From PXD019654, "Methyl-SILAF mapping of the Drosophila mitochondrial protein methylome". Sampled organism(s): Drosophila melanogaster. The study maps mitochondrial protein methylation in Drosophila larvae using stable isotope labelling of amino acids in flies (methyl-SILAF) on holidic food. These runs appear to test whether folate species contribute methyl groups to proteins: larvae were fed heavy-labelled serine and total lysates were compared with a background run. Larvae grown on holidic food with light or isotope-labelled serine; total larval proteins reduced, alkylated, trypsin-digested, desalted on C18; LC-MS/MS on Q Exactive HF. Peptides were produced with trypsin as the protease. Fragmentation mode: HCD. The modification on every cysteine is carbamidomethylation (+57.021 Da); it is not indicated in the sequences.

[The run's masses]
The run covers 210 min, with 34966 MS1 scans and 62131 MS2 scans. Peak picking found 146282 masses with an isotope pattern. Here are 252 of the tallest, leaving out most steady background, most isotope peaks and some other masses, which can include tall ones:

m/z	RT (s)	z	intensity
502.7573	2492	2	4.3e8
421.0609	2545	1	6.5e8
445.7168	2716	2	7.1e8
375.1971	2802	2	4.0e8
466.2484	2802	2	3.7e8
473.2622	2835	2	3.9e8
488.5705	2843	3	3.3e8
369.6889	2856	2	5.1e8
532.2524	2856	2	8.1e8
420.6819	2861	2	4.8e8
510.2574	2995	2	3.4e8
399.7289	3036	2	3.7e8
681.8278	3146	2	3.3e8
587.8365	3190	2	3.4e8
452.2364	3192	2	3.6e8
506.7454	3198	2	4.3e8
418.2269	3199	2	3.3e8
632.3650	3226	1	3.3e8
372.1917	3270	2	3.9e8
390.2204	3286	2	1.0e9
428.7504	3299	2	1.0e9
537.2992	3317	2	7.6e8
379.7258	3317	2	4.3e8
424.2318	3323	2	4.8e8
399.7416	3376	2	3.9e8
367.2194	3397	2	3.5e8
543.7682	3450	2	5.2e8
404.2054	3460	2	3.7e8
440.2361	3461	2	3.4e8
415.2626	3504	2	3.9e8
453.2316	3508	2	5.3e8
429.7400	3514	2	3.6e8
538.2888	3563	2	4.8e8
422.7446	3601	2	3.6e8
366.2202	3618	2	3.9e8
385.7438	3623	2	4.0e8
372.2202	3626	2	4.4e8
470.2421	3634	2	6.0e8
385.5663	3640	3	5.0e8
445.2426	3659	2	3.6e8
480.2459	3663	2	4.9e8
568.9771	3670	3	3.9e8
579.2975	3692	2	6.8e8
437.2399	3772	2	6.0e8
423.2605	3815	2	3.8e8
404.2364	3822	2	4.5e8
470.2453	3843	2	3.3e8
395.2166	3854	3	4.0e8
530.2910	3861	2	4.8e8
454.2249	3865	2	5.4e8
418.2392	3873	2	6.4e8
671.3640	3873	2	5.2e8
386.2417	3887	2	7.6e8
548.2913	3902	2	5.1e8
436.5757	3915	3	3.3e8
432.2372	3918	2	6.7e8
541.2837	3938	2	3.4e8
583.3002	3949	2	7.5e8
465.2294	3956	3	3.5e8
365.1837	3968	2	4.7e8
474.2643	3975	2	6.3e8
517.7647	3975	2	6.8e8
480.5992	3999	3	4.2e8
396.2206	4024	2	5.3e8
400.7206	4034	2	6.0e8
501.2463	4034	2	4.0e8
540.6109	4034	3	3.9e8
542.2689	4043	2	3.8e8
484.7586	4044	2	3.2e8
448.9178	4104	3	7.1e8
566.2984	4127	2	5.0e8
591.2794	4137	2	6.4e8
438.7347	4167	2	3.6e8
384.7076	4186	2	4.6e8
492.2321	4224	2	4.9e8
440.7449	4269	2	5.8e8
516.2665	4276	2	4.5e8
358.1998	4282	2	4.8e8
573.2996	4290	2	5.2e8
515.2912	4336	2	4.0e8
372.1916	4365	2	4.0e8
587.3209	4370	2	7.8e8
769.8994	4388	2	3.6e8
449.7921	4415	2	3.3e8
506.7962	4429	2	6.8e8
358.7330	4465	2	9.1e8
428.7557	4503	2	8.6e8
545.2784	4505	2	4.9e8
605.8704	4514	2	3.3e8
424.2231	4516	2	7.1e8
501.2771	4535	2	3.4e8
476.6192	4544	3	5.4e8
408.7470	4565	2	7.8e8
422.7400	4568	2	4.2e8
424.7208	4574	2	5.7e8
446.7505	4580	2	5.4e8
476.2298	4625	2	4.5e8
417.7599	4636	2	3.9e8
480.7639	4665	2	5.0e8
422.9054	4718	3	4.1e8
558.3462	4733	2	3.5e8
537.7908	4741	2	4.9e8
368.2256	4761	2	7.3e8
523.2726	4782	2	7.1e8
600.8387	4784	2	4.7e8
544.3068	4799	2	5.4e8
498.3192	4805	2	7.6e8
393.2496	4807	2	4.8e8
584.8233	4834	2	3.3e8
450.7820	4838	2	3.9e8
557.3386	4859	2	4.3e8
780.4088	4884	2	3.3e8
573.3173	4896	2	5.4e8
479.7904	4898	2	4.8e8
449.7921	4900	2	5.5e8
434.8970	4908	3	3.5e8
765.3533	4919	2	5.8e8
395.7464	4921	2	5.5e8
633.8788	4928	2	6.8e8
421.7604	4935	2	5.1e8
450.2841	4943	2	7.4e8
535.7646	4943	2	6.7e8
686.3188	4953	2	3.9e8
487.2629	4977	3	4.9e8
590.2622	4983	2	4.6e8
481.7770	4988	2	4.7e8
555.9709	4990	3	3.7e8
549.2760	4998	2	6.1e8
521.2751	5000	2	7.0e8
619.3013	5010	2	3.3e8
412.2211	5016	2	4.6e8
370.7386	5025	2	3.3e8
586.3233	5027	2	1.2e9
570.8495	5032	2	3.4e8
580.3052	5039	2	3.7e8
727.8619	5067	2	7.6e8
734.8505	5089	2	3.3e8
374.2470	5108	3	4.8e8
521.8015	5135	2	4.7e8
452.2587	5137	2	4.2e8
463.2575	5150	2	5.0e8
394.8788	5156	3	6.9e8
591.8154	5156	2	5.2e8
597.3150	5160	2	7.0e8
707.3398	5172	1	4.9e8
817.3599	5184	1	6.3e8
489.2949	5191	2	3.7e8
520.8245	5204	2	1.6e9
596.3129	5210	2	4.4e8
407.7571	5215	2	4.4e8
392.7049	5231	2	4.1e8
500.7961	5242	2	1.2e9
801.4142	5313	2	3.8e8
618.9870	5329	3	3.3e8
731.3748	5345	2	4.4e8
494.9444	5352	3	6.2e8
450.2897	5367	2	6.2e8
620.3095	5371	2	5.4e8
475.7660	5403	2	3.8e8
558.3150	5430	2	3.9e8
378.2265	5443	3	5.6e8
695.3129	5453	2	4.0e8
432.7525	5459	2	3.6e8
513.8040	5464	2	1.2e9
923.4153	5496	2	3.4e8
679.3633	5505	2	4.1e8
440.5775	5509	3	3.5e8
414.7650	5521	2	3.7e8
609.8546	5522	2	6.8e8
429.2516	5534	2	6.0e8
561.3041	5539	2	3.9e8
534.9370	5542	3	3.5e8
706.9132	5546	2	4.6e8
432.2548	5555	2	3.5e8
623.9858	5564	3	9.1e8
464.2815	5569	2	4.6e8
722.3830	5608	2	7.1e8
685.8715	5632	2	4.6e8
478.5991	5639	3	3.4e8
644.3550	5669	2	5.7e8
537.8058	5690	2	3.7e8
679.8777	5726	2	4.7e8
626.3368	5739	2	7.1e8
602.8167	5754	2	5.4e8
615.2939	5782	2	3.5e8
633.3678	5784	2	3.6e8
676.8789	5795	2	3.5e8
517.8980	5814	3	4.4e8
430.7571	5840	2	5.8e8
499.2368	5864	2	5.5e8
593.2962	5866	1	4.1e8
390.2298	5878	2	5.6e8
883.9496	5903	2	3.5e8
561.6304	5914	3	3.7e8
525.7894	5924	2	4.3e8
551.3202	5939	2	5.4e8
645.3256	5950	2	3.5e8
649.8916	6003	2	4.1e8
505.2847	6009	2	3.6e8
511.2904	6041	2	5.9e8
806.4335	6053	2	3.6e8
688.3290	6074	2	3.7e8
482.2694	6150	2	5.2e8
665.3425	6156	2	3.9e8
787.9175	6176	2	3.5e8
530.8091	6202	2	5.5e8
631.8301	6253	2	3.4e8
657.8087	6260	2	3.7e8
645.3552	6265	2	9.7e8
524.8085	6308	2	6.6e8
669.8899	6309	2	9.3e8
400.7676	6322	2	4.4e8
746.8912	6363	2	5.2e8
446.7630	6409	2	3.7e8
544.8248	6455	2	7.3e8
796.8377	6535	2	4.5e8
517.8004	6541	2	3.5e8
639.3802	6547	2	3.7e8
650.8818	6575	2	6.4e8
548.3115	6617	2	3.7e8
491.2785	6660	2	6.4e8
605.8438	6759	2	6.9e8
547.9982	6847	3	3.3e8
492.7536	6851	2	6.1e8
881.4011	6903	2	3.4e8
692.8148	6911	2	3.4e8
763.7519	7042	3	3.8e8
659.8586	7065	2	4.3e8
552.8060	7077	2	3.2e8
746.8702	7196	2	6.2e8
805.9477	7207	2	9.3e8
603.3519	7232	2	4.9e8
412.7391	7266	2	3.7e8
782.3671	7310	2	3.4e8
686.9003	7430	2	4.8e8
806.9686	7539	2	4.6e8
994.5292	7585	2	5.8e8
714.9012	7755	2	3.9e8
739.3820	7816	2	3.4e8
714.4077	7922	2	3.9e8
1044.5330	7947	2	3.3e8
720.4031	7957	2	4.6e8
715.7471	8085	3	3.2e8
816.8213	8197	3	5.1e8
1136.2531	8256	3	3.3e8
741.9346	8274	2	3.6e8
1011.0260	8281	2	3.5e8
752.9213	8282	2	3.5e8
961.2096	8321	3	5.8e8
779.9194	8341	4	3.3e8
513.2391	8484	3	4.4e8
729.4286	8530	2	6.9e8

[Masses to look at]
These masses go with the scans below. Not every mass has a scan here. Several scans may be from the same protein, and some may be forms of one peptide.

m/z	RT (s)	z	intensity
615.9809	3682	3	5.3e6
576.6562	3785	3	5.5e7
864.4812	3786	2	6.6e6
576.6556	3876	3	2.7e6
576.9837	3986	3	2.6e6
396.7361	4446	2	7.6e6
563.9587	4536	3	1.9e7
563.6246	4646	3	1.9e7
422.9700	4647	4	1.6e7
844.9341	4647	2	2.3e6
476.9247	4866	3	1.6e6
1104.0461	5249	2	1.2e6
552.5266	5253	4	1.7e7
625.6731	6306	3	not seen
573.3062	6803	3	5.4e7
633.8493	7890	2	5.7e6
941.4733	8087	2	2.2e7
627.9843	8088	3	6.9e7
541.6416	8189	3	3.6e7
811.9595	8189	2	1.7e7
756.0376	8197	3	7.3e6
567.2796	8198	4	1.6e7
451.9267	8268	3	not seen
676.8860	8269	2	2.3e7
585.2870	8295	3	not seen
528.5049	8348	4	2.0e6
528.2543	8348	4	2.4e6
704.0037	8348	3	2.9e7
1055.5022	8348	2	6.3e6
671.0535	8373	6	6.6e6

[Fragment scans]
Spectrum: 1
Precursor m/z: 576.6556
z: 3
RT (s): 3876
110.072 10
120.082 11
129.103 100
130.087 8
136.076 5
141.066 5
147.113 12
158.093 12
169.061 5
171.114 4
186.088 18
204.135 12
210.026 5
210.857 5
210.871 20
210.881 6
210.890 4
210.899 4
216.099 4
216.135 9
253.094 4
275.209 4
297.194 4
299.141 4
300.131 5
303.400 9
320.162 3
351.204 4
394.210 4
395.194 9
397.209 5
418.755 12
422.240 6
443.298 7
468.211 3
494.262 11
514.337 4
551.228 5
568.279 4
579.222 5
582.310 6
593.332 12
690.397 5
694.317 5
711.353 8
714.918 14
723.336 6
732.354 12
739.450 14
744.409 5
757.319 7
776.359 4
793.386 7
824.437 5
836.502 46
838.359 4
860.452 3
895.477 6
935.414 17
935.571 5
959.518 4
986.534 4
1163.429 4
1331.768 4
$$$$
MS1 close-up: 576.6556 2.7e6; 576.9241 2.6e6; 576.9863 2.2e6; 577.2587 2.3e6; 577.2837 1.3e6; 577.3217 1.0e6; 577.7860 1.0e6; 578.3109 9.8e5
Annotation:
129.10 y1-18
836.50 y8
186.09 b2
739.45 y7
714.92 y14^2
158.09 a2
418.76 y8^2
593.33 internal PPAEVV
147.11 y1
494.26 internal PPAEV
395.19 internal PPAE
130.09 y1-17
443.30 y4
793.39 b8
300.13 b3
694.32 b7
935.57 y9
397.21 internal PAEV
169.06 b2-17
394.21 internal PPQA
297.19 internal PAK
776.36 b8-17
275.21 y2
1331.77 y13
514.34 y5
Match: NANPPAEVVPPQAPAKK
Reliability: very high, 99%
Protein: NADH dehydrogenase [ubiquinone] iron-sulfur protein 3, mitochondrial (ND-30, Q9VZU4)
Probably co-isolated: SKYYDHPDGEDAFGK, charge 3, m/z 576.92; its peaks: y2 204.14, b2 216.14, y3 351.20, y4 422.24, y7 723.34, y8 838.36, y9 935.41

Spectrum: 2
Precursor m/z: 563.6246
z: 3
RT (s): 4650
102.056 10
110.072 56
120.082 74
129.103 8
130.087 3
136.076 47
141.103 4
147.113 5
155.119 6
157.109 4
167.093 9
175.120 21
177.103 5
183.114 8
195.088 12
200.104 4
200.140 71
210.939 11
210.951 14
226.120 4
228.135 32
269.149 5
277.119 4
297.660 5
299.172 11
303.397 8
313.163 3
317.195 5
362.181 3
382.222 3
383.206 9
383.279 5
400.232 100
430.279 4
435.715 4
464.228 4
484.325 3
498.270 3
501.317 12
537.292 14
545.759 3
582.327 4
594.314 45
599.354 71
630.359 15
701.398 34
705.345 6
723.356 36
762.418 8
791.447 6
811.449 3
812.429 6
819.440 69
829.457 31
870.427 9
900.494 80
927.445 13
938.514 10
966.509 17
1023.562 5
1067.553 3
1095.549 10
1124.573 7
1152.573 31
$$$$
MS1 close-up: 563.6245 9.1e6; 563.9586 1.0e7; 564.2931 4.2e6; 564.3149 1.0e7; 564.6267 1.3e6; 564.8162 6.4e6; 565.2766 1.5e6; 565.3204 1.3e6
Annotation:
400.23 y3
120.08 immonium F
599.35 b5
819.44 b7
110.07 immonium H
136.08 immonium Y
594.31 y5
723.36 y6
1152.57 b10
175.12 y1
966.51 b8
537.29 y4
927.45 y8
195.09 internal GH
1095.55 b9
938.51 a8
102.06 immonium E
167.09 internal GH-28
870.43 y7
383.21 y3-17
762.42 b6
1124.57 a10
705.35 y6-18
791.45 a7
269.15 y4^2
297.66 y5^2
383.28 b3
226.12 internal PQ
464.23 y8^2
435.72 y7^2
582.33 b5-17
277.12 internal FE
157.11 y1-18
545.76 y9^2
484.33 b4
382.22 y3-18
362.18 y6^2
1067.55 a9
Match: RILTDYGFEGHPQR
Reliability: very high, 99%
Protein: NADH dehydrogenase [ubiquinone] iron-sulfur protein 3, mitochondrial (ND-30, Q9VZU4)

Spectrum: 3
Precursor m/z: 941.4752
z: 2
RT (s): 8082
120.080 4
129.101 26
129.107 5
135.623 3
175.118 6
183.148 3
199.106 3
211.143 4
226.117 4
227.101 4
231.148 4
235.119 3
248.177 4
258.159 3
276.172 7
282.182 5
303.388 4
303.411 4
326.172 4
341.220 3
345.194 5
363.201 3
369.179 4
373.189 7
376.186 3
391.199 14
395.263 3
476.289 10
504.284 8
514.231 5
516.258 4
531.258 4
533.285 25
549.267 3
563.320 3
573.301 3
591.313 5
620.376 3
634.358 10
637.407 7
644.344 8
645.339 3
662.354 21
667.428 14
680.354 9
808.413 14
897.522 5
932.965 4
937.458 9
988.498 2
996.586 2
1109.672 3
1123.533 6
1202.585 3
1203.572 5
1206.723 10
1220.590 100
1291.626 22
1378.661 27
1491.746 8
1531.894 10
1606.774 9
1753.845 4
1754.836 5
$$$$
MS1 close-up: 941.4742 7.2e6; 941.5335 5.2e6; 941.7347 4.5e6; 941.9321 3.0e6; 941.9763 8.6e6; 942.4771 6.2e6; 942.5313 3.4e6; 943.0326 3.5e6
Annotation:
1220.59 y9
1378.66 y11
533.29 y4
1291.63 y10
662.35 b6
391.20 b3
808.41 y6
476.29 a4
634.36 a6
680.35 y5
1606.77 y13
937.46 y7
1491.75 y12
504.28 b4
644.34 b6-18
373.19 b3-18
276.17 b2
1123.53 y8
175.12 y1
591.31 b5
1203.57 y9-17
1754.84 y14+i
516.26 y4-17
932.97 prec-17^2
1753.85 y14
248.18 a2
120.08 immonium F
573.30 b5-18
563.32 a5
1202.59 b10
376.19 internal FDL
258.16 b2-18
363.20 a3
Match: KFDLSAPWEQFPNFR
Reliability: very high, 99%
Protein: NADH dehydrogenase [ubiquinone] iron-sulfur protein 3, mitochondrial (ND-30, Q9VZU4)

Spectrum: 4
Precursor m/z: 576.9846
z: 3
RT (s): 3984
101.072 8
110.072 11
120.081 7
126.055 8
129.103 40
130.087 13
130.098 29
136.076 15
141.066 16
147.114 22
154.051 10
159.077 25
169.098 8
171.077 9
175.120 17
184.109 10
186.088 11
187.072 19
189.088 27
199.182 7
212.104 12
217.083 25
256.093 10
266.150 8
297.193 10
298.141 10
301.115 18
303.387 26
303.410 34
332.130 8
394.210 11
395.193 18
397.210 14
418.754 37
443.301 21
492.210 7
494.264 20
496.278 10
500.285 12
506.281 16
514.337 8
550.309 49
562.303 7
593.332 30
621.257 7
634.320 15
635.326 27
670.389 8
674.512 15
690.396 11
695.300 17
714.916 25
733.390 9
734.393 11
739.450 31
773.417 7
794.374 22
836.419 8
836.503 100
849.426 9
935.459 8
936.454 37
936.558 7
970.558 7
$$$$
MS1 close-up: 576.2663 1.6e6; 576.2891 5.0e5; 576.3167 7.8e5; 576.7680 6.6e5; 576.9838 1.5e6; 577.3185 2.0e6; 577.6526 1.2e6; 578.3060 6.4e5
Compared with scan 1, this peptide measures about 0.99 Da heavier. Shared peaks include that scan's y1, y4, y5, y7, y8, y8^2 and y14^2. Shifted by that mass: scan 1's b2 to 187.07, b3 to 301.12, b7 to 695.30, b8 to 794.37.
Annotation:
836.50 y8
129.10 y1-18
418.75 y8^2
739.45 y7
593.33 internal PPAEVV
159.08 a2
714.92 y14^2
794.37 b8
147.11 y1
443.30 y4
494.26 internal PPAEV
187.07 b2
301.12 b3
395.19 internal PPAE
695.30 b7
397.21 internal PAEV
130.09 y1-17
394.21 internal PPQA
297.19 internal PAK
298.14 internal PAE
496.28 internal PAEVV
514.34 y5
101.07 immonium Q
266.15 internal PPA
562.30 internal PPQAPA
Match: N[Deamidated]ANPPAEVVPPQAPAKK
Reliability: moderate, 80%
Other contenders: NAN[Deamidated]PPAEVVPPQAPAKK - very low, 20%
Protein: NADH dehydrogenase [ubiquinone] iron-sulfur protein 3, mitochondrial (ND-30, Q9VZU4)

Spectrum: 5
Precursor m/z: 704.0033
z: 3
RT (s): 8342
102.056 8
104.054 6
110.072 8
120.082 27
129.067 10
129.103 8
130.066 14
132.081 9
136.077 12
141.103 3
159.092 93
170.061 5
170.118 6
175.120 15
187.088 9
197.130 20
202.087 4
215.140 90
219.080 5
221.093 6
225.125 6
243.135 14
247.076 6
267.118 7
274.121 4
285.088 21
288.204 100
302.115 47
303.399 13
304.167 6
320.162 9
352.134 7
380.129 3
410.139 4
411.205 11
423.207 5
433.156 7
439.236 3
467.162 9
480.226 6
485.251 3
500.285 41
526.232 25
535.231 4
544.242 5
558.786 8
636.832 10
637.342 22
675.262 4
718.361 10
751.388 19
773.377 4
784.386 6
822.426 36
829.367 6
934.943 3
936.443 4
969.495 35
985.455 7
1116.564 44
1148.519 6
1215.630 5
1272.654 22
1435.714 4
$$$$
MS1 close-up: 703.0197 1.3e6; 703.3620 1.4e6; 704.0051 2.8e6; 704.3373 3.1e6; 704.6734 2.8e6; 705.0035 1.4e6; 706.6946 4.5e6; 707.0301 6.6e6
Annotation:
288.20 y2
159.09 immonium W
215.14 a2
302.12 internal WD
1116.56 y9
500.29 y4
822.43 y7
969.50 y8
120.08 immonium F
526.23 b4-18
1272.65 y11
637.34 y5
751.39 y6
175.12 y1
243.14 b2
136.08 immonium Y
411.21 b3-18
636.83 y11^2
718.36 y12^2
467.16 internal DMYG
320.16 internal YGV
110.07 immonium H
102.06 a1
558.79 y9^2
352.13 internal MYG
433.16 internal WDM
225.13 b2-18
304.17 internal GVF
247.08 internal DM
480.23 internal FFAN
221.09 internal YG
104.05 immonium M
544.24 b4
219.08 internal DM-28
1215.63 y10
1435.71 y12
274.12 internal WD-28
410.14 internal DMY
485.25 y8^2
Match: EIWDMYGVFFANHPDLR
Reliability: very high, 99%
Protein: NADH dehydrogenase [ubiquinone] iron-sulfur protein 3, mitochondrial (ND-30, Q9VZU4)

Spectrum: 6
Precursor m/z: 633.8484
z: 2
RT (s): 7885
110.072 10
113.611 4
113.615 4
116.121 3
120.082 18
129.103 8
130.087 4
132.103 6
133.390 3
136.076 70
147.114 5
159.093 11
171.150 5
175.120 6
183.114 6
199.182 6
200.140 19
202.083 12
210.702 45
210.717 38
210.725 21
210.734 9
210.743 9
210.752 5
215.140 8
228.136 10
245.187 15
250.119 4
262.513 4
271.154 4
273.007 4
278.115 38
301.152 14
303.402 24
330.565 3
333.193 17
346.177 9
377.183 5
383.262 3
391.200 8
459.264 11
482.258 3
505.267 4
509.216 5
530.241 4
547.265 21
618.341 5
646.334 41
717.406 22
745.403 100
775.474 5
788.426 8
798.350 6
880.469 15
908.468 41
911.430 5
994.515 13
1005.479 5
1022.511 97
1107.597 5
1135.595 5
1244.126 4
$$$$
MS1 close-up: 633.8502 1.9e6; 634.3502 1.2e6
Annotation:
745.40 b6
1022.51 b8
136.08 immonium Y
908.47 b7
646.33 b5
278.12 internal YN
717.41 a6
547.27 b4
200.14 internal NL-28
120.08 immonium F
245.19 y2
880.47 a7
994.52 a8
228.14 internal NL
391.20 internal YNL
132.10 y1
618.34 a5
377.18 internal VYN
1135.60 b9
1107.60 a9
1005.48 b8-17
530.24 b4-17
250.12 internal YN-28
505.27 y4-17
271.15 b2
Match: NRFEVVYNLL
Reliability: very high, 99%
Protein: NADH dehydrogenase [ubiquinone] iron-sulfur protein 3, mitochondrial (ND-30, Q9VZU4)

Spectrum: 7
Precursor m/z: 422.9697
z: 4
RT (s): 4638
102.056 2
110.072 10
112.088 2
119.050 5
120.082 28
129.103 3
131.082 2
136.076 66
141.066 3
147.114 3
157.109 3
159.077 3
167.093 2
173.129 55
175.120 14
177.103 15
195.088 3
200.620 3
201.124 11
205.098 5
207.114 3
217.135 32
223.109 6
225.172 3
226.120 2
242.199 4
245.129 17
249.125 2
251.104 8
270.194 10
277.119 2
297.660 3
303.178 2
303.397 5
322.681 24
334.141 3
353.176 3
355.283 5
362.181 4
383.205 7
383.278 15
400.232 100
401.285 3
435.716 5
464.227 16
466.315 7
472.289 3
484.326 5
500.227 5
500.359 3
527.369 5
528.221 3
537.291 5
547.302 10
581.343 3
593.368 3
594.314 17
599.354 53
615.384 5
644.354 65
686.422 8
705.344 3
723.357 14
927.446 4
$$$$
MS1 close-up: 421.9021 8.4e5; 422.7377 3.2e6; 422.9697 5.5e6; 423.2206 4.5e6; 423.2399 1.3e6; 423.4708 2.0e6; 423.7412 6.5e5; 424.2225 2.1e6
The same neutral mass as scan 2, in a different charge state and at about the same time. The peaks in common include scan 2's y4, y5, y5^2, y6, y6^2, y7^2, y8 and y8^2.
Annotation:
400.23 y3
136.08 immonium Y
599.35 b5
120.08 immonium F
594.31 y5
464.23 y8^2
177.10 internal GF-28
383.28 b3
175.12 y1
723.36 y6
270.19 b2
110.07 immonium H
466.32 b4-18
383.21 y3-17
537.29 y4
205.10 internal GF
355.28 a3
435.72 y7^2
484.33 b4
362.18 y6^2
242.20 a2
927.45 y8
353.18 y6-18^2
195.09 internal GH
297.66 y5^2
581.34 b5-18
157.11 y1-18
705.34 y6-18
334.14 internal GFE
200.62 y3^2
167.09 internal GH-28
303.18 y2
102.06 immonium E
277.12 internal FE
249.13 internal FE-28
112.09 immonium R-17
226.12 internal PQ
Match: RILTDYGFEGHPQR
Reliability: very high, 99%
Protein: NADH dehydrogenase [ubiquinone] iron-sulfur protein 3, mitochondrial (ND-30, Q9VZU4)

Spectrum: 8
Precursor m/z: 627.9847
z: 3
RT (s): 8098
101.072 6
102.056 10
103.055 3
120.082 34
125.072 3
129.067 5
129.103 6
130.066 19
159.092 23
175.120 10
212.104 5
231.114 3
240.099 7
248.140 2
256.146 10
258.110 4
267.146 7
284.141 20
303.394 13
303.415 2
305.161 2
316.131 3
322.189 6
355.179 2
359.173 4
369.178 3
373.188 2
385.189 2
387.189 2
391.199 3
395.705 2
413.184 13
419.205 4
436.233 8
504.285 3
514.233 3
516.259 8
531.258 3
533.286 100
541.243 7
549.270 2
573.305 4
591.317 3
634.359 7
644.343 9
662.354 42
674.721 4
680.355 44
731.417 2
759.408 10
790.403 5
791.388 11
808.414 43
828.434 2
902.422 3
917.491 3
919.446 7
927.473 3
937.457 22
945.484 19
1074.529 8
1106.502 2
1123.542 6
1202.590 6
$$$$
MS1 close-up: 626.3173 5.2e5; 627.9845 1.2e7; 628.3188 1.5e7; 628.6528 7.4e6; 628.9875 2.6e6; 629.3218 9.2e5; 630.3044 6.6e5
Same neutral mass as scan 3, at another charge and at about the same time. The peaks in common include scan 3's b6, b10, y1, y4, y5, y6, y7 and y8.
Annotation:
533.29 y4
680.36 y5
808.41 y6
662.35 b6
120.08 immonium F
159.09 immonium W
937.46 y7
284.14 internal PW
945.48 b8
413.18 internal PWE
791.39 y6-17
759.41 b7
102.06 immonium E
256.15 internal PW-28
175.12 y1
644.34 b6-18
516.26 y4-17
436.23 y3
1074.53 b9
267.15 y4^2
919.45 y7-18
541.24 internal PWEQ
634.36 a6
240.10 internal EQ-18
322.19 y2
101.07 immonium Q
1123.54 y8
1202.59 b10
212.10 internal PN
419.21 y3-17
258.11 internal EQ
573.31 b5-18
359.17 internal FPN
917.49 a8
591.32 b5
927.47 b8-18
391.20 b3
316.13 internal WE
504.29 b4
1106.50 y8-17
373.19 b3-18
387.19 internal DLSA
305.16 y2-17
355.18 internal APW
731.42 a7
Match: KFDLSAPWEQFPNFR
Reliability: very high, 99%
Protein: NADH dehydrogenase [ubiquinone] iron-sulfur protein 3, mitochondrial (ND-30, Q9VZU4)

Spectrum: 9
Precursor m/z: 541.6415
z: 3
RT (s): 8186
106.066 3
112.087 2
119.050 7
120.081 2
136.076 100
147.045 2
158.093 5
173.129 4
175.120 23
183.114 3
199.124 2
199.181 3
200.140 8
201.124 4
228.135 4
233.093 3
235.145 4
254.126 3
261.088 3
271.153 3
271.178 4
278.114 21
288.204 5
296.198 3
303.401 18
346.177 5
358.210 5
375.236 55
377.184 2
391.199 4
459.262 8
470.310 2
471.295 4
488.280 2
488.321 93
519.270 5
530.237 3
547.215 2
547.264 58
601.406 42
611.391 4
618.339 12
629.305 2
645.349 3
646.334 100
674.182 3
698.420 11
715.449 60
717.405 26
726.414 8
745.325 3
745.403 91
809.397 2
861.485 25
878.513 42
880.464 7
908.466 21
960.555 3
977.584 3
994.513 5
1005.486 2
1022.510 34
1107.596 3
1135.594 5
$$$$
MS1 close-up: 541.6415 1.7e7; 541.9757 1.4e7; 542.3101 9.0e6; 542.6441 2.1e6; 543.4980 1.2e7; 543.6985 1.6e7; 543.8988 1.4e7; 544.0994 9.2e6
Relative to scan 6, the neutral mass is about 356.22 Da heavier. The peaks in common include that scan's b2, b4, b5, b6, b7, b8 and b9. Shifted by that mass: scan 6's y1 to 488.32 (y4 here), y2 to 601.41 (y5 here).
Annotation:
646.33 b5
136.08 immonium Y
488.32 y4
745.40 b6
715.45 y6
547.26 b4
375.24 y3
878.51 y7
601.41 y5
1022.51 b8
717.41 a6
861.49 y7-17
175.12 y1
908.47 b7
278.11 internal YN
618.34 a5
698.42 y6-17
200.14 internal NL-28
519.27 a4
358.21 y3-17
158.09 y1-17
288.20 y2
994.51 a8
1135.59 b9
471.30 y4-17
228.14 internal NL
173.13 internal LS-28
271.18 y2-17
391.20 internal YNL
201.12 internal LS
271.15 b2
1107.60 a9
183.11 internal LS-18
530.24 b4-17
254.13 b2-17
960.56 y8-17
977.58 y8
377.18 internal VYN
629.31 b5-17
120.08 immonium F
470.31 y4-18
1005.49 b8-17
112.09 immonium R-17
Match: NRFEVVYNLLSLR
Reliability: very high, 99%
Protein: NADH dehydrogenase [ubiquinone] iron-sulfur protein 3, mitochondrial (ND-30, Q9VZU4)

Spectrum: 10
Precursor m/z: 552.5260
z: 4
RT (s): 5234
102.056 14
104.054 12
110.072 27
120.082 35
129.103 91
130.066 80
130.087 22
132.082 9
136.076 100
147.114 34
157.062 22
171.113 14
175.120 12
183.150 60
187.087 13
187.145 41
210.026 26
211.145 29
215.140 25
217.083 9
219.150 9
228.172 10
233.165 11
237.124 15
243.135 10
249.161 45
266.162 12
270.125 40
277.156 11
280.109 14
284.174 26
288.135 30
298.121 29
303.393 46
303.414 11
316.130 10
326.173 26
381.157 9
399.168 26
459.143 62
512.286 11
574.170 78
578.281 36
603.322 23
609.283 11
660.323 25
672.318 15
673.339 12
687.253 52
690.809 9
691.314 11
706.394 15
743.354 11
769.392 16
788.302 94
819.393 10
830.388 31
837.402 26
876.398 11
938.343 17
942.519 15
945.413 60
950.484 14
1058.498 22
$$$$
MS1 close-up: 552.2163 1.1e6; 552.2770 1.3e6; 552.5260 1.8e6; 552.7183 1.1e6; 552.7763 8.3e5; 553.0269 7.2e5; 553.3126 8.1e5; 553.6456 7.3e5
Annotation:
136.08 immonium Y
129.10 y1-18
945.41 y8
578.28 y10^2
147.11 y1
830.39 y7
211.15 b2-17
110.07 immonium H
326.17 internal PLD
837.40 b7
284.17 y2
1058.50 y9
130.09 y1-17
672.32 y5
950.48 b8
102.06 immonium E
266.16 y2-18
512.29 y4
743.35 y6
228.17 b2
819.39 b7-18
Match: VKTYTDELTPLDSACEVHK with an M+1 precursor
Reliability: very high, 99%
Protein: NADH dehydrogenase [ubiquinone] iron-sulfur protein 3, mitochondrial (ND-30, Q9VZU4)

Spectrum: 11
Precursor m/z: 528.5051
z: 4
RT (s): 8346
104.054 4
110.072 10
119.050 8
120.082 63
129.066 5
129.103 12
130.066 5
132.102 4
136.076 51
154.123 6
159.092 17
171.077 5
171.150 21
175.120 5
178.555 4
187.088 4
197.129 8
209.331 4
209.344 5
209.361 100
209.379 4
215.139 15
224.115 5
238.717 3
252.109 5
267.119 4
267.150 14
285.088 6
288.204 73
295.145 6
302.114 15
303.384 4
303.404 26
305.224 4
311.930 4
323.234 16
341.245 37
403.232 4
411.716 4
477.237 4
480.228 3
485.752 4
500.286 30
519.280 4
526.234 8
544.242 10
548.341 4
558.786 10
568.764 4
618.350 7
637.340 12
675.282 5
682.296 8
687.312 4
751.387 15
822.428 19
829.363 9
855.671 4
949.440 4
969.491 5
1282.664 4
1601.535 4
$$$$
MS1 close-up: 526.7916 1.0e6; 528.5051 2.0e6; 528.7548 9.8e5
Annotation:
288.20 y2
120.08 immonium F
136.08 immonium Y
500.29 y4
822.43 y7
159.09 immonium W
215.14 a2
302.11 internal WD
751.39 y6
267.15 internal FF-28
637.34 y5
544.24 b4
558.79 y9^2
110.07 immonium H
526.23 b4-18
295.15 internal FF
252.11 internal NH
969.49 y8
175.12 y1
224.12 internal NH-28
675.28 b5
411.72 y7^2
403.23 y3
104.05 immonium M
480.23 internal FFAN
Match: EIWDMYGVFFANHPDLR with an M+1 precursor
Reliability: very high, 99%
Protein: NADH dehydrogenase [ubiquinone] iron-sulfur protein 3, mitochondrial (ND-30, Q9VZU4)

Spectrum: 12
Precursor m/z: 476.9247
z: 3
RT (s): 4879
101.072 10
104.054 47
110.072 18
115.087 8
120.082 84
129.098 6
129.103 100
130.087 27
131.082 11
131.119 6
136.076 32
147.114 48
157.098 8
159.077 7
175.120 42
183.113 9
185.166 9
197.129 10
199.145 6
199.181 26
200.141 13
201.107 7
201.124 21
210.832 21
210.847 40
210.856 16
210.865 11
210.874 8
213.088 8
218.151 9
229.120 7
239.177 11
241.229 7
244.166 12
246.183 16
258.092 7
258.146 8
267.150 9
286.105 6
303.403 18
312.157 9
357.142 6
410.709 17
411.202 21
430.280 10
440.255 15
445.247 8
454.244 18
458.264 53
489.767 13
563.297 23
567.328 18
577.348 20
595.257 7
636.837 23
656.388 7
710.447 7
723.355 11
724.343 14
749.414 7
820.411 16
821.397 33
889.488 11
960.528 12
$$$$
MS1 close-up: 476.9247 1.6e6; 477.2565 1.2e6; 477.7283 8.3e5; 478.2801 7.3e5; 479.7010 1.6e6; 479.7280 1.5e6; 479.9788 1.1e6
Annotation:
129.10 a2
120.08 immonium F
175.12 y1
636.84 y10^2
563.30 y9^2
110.07 immonium H
454.24 y7^2
489.77 y8^2
889.49 y7-18
445.25 y7-18^2
157.10 b2
656.39 y5
Match: GVFFANHPDLRR
Reliability: very high, 99%
Protein: NADH dehydrogenase [ubiquinone] iron-sulfur protein 3, mitochondrial (ND-30, Q9VZU4)

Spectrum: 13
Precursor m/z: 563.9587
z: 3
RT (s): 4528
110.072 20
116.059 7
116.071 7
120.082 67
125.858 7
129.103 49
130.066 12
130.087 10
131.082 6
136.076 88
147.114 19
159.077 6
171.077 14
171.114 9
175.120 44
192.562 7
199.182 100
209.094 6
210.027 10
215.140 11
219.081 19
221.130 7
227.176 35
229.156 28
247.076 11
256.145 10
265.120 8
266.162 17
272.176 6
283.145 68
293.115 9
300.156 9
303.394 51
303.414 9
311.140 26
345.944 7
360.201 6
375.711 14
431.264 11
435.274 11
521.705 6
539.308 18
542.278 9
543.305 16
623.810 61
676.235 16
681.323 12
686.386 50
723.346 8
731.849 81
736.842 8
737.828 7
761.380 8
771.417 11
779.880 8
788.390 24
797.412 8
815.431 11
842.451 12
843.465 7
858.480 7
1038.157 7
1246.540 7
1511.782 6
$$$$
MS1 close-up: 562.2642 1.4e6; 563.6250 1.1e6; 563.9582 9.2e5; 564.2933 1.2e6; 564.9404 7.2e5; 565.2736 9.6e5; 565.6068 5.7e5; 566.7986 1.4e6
Annotation:
199.18 a2
136.08 immonium Y
731.85 y12^2
120.08 immonium F
623.81 y10^2
175.12 y1
227.18 b2
788.39 y13^2
110.07 immonium H
539.31 y4-17
375.71 y6^2
681.32 y11^2
215.14 internal LT
542.28 y9^2
779.88 y13-17^2
Match: ILTDYGFEGHPQRR with an M+1 precursor
Reliability: very high, 99%
Protein: NADH dehydrogenase [ubiquinone] iron-sulfur protein 3, mitochondrial (ND-30, Q9VZU4)

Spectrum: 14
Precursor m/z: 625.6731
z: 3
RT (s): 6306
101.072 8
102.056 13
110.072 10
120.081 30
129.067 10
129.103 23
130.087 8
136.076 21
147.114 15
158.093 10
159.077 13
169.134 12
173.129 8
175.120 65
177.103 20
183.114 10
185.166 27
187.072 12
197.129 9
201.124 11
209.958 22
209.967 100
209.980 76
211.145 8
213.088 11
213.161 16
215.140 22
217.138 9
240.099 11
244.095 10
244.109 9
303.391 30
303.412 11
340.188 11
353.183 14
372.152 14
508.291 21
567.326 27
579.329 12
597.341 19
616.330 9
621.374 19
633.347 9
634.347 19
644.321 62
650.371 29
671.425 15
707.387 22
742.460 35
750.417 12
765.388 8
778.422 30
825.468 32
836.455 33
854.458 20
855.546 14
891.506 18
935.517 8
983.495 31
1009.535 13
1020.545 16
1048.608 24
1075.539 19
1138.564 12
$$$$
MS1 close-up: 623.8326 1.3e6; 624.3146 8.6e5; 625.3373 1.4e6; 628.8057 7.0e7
Annotation:
644.32 b5
836.46 b7-18
983.50 b8
120.08 immonium F
778.42 y6
567.33 y9^2
129.10 y1-18
707.39 y5
854.46 b7
891.51 y7
1020.55 y8
147.11 y1
102.06 immonium E
579.33 y4
340.19 internal EPL
616.33 a5
101.07 immonium Q
130.09 y1-17
Match: RVVCEPLELAQEFRK with an M+1 precursor
Reliability: very high, 99%
Protein: NADH dehydrogenase [ubiquinone] iron-sulfur protein 3, mitochondrial (ND-30, Q9VZU4)

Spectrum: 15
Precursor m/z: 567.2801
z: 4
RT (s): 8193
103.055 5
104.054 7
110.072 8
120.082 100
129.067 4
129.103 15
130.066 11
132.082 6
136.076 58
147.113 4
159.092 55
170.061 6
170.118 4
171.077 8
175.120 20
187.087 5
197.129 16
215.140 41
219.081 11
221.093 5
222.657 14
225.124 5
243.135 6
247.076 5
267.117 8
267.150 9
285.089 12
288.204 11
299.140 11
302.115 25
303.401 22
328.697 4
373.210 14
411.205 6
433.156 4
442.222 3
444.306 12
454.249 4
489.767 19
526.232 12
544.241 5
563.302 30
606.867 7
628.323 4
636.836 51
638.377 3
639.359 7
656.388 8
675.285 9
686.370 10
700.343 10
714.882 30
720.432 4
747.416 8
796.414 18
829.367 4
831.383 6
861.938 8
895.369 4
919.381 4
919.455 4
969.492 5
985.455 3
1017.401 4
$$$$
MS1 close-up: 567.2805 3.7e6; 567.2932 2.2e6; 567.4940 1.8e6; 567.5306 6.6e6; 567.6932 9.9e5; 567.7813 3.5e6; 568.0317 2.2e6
Against scan 5, the neutral mass is about 156.10 Da heavier. The peaks in common include scan 5's b2, b4 and y1. Moved by the same mass, divided by the ion's charge: scan 5's y2 to 444.31 (y3 here), y4 to 656.39 (y5 here), y8^2 to 563.30 (y9^2 here), y9^2 to 636.84 (y10^2 here), y11^2 to 714.88 (y12^2 here).
Annotation:
120.08 immonium F
136.08 immonium Y
159.09 immonium W
636.84 y10^2
215.14 a2
714.88 y12^2
563.30 y9^2
302.12 internal WD
175.12 y1
489.77 y8^2
796.41 y13^2
222.66 y3^2
444.31 y3
526.23 b4-18
219.08 internal DM-28
686.37 y11^2
675.29 b5
656.39 y5
861.94 y14^2
110.07 immonium H
639.36 y5-17
104.05 immonium M
243.14 b2
411.21 b3-18
544.24 b4
221.09 internal YG
225.12 b2-18
247.08 internal DM
454.25 y7^2
628.32 y10-17^2
895.37 b7
433.16 internal WDM
919.46 y15^2
328.70 y5^2
638.38 y5-18
Match: EIWDMYGVFFANHPDLRR
Reliability: very high, 99%
Protein: NADH dehydrogenase [ubiquinone] iron-sulfur protein 3, mitochondrial (ND-30, Q9VZU4)

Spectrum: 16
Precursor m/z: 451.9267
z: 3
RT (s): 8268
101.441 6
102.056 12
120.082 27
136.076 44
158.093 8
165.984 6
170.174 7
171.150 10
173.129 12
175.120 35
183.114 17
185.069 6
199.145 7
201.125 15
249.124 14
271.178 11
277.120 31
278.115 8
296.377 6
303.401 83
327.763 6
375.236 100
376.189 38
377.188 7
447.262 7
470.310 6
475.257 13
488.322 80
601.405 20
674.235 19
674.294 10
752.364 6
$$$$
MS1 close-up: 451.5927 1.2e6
Annotation:
375.24 y3
488.32 y4
136.08 immonium Y
376.19 b3
175.12 y1
277.12 b2
120.08 immonium F
601.41 y5
183.11 internal LS-18
201.13 internal LS
249.12 a2
475.26 b4
102.06 immonium E
173.13 internal LS-28
271.18 y2-17
171.15 internal VV-28
278.12 internal YN
158.09 y1-17
199.15 internal VV
447.26 a4
752.36 b6
470.31 y4-18
Match: FEVVYNLLSLR with an M+1 precursor
Reliability: very high, 99%
Protein: NADH dehydrogenase [ubiquinone] iron-sulfur protein 3, mitochondrial (ND-30, Q9VZU4)

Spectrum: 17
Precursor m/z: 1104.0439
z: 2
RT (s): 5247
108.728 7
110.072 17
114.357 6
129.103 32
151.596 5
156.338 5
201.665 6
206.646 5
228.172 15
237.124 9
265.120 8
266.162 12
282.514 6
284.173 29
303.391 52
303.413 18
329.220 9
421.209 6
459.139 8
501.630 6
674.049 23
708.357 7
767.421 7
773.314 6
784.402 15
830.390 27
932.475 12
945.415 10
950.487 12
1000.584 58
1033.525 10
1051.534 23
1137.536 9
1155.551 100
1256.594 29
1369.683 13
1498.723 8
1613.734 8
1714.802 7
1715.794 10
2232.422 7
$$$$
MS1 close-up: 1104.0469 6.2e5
Annotation:
1155.55 y10
129.10 y1-18
1256.59 y11
284.17 y2
830.39 y7
1051.53 b9
110.07 immonium H
228.17 b2
1369.68 y12
950.49 b8
932.48 b8-18
266.16 y2-18
1715.79 y15+i
945.42 y8
1033.53 b9-18
329.22 b3
237.12 internal TY-28
1137.54 y10-18
1498.72 y13
265.12 internal TY
1714.80 y15
708.36 b6
Match: VKTYTDELTPLDSACEVHK with an M+1 precursor
Reliability: very high, 99%
Protein: NADH dehydrogenase [ubiquinone] iron-sulfur protein 3, mitochondrial (ND-30, Q9VZU4)

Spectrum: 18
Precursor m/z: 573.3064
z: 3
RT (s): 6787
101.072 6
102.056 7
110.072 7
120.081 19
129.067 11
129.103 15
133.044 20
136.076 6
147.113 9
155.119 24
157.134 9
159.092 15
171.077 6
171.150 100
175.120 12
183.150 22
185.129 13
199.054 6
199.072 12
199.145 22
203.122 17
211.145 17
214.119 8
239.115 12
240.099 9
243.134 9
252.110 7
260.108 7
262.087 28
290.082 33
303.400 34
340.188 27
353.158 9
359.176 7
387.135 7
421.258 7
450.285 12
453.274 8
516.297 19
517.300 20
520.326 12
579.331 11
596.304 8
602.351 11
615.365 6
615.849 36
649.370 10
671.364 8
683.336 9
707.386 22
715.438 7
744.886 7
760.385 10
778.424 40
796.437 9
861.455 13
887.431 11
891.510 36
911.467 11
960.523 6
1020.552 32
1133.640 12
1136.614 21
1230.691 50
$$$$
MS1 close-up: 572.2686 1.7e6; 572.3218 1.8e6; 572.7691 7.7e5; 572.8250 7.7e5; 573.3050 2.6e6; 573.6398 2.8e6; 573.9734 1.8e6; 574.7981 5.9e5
Annotation:
171.15 a2
1230.69 y10
778.42 y6
615.85 y10^2
891.51 y7
290.08 internal CE
1020.55 y8
262.09 internal CE-28
340.19 internal EPL
199.15 b2
707.39 y5
183.15 internal PL-28
133.04 immonium C(cam)
120.08 immonium F
211.15 internal PL
129.10 y1-18
185.13 internal LA
1133.64 y9
450.29 y3
579.33 y4
760.39 y12^2
157.13 internal LA-28
147.11 y1
243.13 internal LE
671.36 y11-18^2
453.27 internal PLEL
260.11 internal VC
102.06 immonium E
359.18 b3
387.14 internal CEP
101.07 immonium Q
Match: VVCEPLELAQEFRK
Reliability: very high, 99%
Protein: NADH dehydrogenase [ubiquinone] iron-sulfur protein 3, mitochondrial (ND-30, Q9VZU4)

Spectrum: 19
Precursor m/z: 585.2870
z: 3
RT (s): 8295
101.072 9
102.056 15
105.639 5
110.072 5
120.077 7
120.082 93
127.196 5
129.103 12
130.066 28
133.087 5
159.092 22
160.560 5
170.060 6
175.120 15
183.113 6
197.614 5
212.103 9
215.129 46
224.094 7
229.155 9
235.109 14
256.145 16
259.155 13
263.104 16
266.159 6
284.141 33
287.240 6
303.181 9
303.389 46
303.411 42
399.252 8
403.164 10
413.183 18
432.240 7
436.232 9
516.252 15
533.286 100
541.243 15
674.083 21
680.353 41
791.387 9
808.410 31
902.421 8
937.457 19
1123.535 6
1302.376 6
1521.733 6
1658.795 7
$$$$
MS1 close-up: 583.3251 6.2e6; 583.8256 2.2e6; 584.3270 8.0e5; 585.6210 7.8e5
Against scan 8, this peptide measures about 128.09 Da lighter. The peaks in common include that scan's y1, y3, y4, y5, y6, y7 and y8. Shifted by that mass: scan 8's b3 to 263.10 (b2 here).
Annotation:
533.29 y4
120.08 immonium F
680.35 y5
284.14 internal PW
808.41 y6
159.09 immonium W
937.46 y7
413.18 internal PWE
256.15 internal PW-28
263.10 b2
175.12 y1
102.06 immonium E
516.25 b5-18
541.24 internal PWEQ
235.11 a2
791.39 y6-17
212.10 internal PN
101.07 immonium Q
436.23 y3
1123.54 y8
Match: FDLSAPWEQFPNFR
Reliability: very high, 99%
Protein: NADH dehydrogenase [ubiquinone] iron-sulfur protein 3, mitochondrial (ND-30, Q9VZU4)

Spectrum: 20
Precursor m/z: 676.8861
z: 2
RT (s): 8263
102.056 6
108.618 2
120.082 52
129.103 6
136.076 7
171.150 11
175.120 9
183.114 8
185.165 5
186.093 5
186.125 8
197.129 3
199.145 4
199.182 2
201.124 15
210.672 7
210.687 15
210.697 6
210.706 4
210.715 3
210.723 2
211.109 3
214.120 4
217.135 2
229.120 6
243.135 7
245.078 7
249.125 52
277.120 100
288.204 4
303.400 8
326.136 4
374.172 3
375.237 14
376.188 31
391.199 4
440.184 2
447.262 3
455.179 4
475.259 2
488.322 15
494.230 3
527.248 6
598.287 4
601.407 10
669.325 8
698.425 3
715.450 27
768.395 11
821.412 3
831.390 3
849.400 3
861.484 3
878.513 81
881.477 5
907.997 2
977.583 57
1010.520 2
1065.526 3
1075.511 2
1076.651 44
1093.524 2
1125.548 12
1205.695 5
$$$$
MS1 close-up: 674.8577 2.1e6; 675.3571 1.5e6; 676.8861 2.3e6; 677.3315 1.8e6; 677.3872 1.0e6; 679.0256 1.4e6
Relative to scan 9, this peptide measures about 270.15 Da lighter. The peaks in common include that scan's y1, y2, y3, y4, y5, y6, y7 and y8. Moved by the same mass: scan 9's b4 to 277.12 (b2 here), b5 to 376.19 (b3 here), b6 to 475.26 (b4 here).
Annotation:
277.12 b2
878.51 y7
977.58 y8
249.13 a2
120.08 immonium F
1076.65 y9
376.19 b3
715.45 y6
488.32 y4
201.12 internal LS
375.24 y3
171.15 internal VV-28
601.41 y5
175.12 y1
183.11 internal LS-18
136.08 immonium Y
102.06 immonium E
229.12 internal EV
1205.70 y10
391.20 internal YNL
288.20 y2
199.15 internal VV
447.26 a4
211.11 internal EV-18
698.43 y6-17
861.48 y7-17
475.26 b4
Match: FEVVYNLLSLR
Reliability: very high, 99%
Protein: NADH dehydrogenase [ubiquinone] iron-sulfur protein 3, mitochondrial (ND-30, Q9VZU4)

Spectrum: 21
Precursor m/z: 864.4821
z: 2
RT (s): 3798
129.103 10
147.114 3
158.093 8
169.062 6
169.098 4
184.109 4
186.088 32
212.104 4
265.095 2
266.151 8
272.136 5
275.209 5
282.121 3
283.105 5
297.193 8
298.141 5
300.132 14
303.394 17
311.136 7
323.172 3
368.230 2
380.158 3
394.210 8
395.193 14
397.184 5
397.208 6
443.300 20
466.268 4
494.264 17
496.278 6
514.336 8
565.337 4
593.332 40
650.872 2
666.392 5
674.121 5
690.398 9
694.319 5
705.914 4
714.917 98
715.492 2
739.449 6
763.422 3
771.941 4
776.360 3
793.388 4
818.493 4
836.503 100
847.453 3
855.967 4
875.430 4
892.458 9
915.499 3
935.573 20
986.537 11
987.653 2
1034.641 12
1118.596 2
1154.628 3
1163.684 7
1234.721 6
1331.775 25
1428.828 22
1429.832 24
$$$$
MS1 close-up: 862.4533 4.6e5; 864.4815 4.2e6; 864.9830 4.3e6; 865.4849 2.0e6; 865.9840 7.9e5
Same neutral mass as scan 1, in a different charge state. The peaks in common include that scan's y2, y4, y5, y7, y8, y9, y13 and y14^2.
Annotation:
836.50 y8
714.92 y14^2
593.33 internal PPAEVV
186.09 b2
1331.78 y13
1429.83 y14+i
1428.83 y14
935.57 y9
443.30 y4
494.26 internal PPAEV
300.13 b3
395.19 internal PPAE
1034.64 y10
129.10 y1-18
892.46 b9
394.21 internal PPQA
266.15 internal PPA
158.09 a2
297.19 internal PAK
514.34 y5
1163.68 y11
169.06 b2-17
739.45 y7
397.21 internal PAEV
1234.72 y12
496.28 internal PAEVV
666.39 y13^2
275.21 y2
283.11 b3-17
397.18 b4
694.32 b7
272.14 a3
298.14 internal PAE
855.97 prec-17^2
212.10 internal NP
184.11 internal NP-28
169.10 internal PA
705.91 y14-18^2
771.94 y15^2
875.43 b9-17
793.39 b8
282.12 b3-18
147.11 y1
763.42 y15-17^2
380.16 b4-17
323.17 internal PPQ
776.36 b8-17
368.23 internal APAK
Match: NANPPAEVVPPQAPAKK
Reliability: very high, 99%
Protein: NADH dehydrogenase [ubiquinone] iron-sulfur protein 3, mitochondrial (ND-30, Q9VZU4)

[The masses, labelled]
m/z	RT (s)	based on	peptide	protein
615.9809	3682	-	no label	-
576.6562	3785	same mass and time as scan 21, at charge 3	NANPPAEVVPPQAPAKK	ND-30
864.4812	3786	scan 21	NANPPAEVVPPQAPAKK	ND-30
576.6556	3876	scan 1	NANPPAEVVPPQAPAKK	ND-30
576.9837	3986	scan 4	N[Deamidated]ANPPAEVVPPQAPAKK (site uncertain)	ND-30
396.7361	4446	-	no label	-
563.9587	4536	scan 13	ILTDYGFEGHPQRR with an M+1 precursor	ND-30
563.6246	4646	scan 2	RILTDYGFEGHPQR	ND-30
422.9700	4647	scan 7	RILTDYGFEGHPQR	ND-30
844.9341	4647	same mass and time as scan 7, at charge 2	RILTDYGFEGHPQR	ND-30
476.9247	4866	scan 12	GVFFANHPDLRR	ND-30
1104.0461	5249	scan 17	VKTYTDELTPLDSACEVHK with an M+1 precursor	ND-30
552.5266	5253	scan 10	VKTYTDELTPLDSACEVHK with an M+1 precursor	ND-30
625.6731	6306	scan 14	RVVCEPLELAQEFRK with an M+1 precursor	ND-30
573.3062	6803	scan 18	VVCEPLELAQEFRK	ND-30
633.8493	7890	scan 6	NRFEVVYNLL	ND-30
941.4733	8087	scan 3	KFDLSAPWEQFPNFR	ND-30
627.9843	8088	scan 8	KFDLSAPWEQFPNFR	ND-30
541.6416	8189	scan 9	NRFEVVYNLLSLR	ND-30
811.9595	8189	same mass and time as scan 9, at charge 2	NRFEVVYNLLSLR	ND-30
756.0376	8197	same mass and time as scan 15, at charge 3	EIWDMYGVFFANHPDLRR	ND-30
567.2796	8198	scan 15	EIWDMYGVFFANHPDLRR	ND-30
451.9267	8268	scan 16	FEVVYNLLSLR with an M+1 precursor	ND-30
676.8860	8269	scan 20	FEVVYNLLSLR	ND-30
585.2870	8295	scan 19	FDLSAPWEQFPNFR	ND-30
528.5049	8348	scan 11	EIWDMYGVFFANHPDLR with an M+1 precursor	ND-30
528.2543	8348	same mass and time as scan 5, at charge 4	EIWDMYGVFFANHPDLR	ND-30
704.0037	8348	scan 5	EIWDMYGVFFANHPDLR	ND-30
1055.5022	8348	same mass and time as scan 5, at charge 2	EIWDMYGVFFANHPDLR	ND-30
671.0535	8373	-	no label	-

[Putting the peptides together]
- Scans 1, 2, 3, 4, 5, 6, 7, 8, 9, 10, 11, 12, 13, 14, 15, 16, 17, 18, 19, 20 and 21: 14 peptides of NADH dehydrogenase [ubiquinone] iron-sulfur protein 3, mitochondrial (ND-30, Q9VZU4). These scans cover residues 126-138, 145-163, 171-202 and 220-265 of its 265 residues.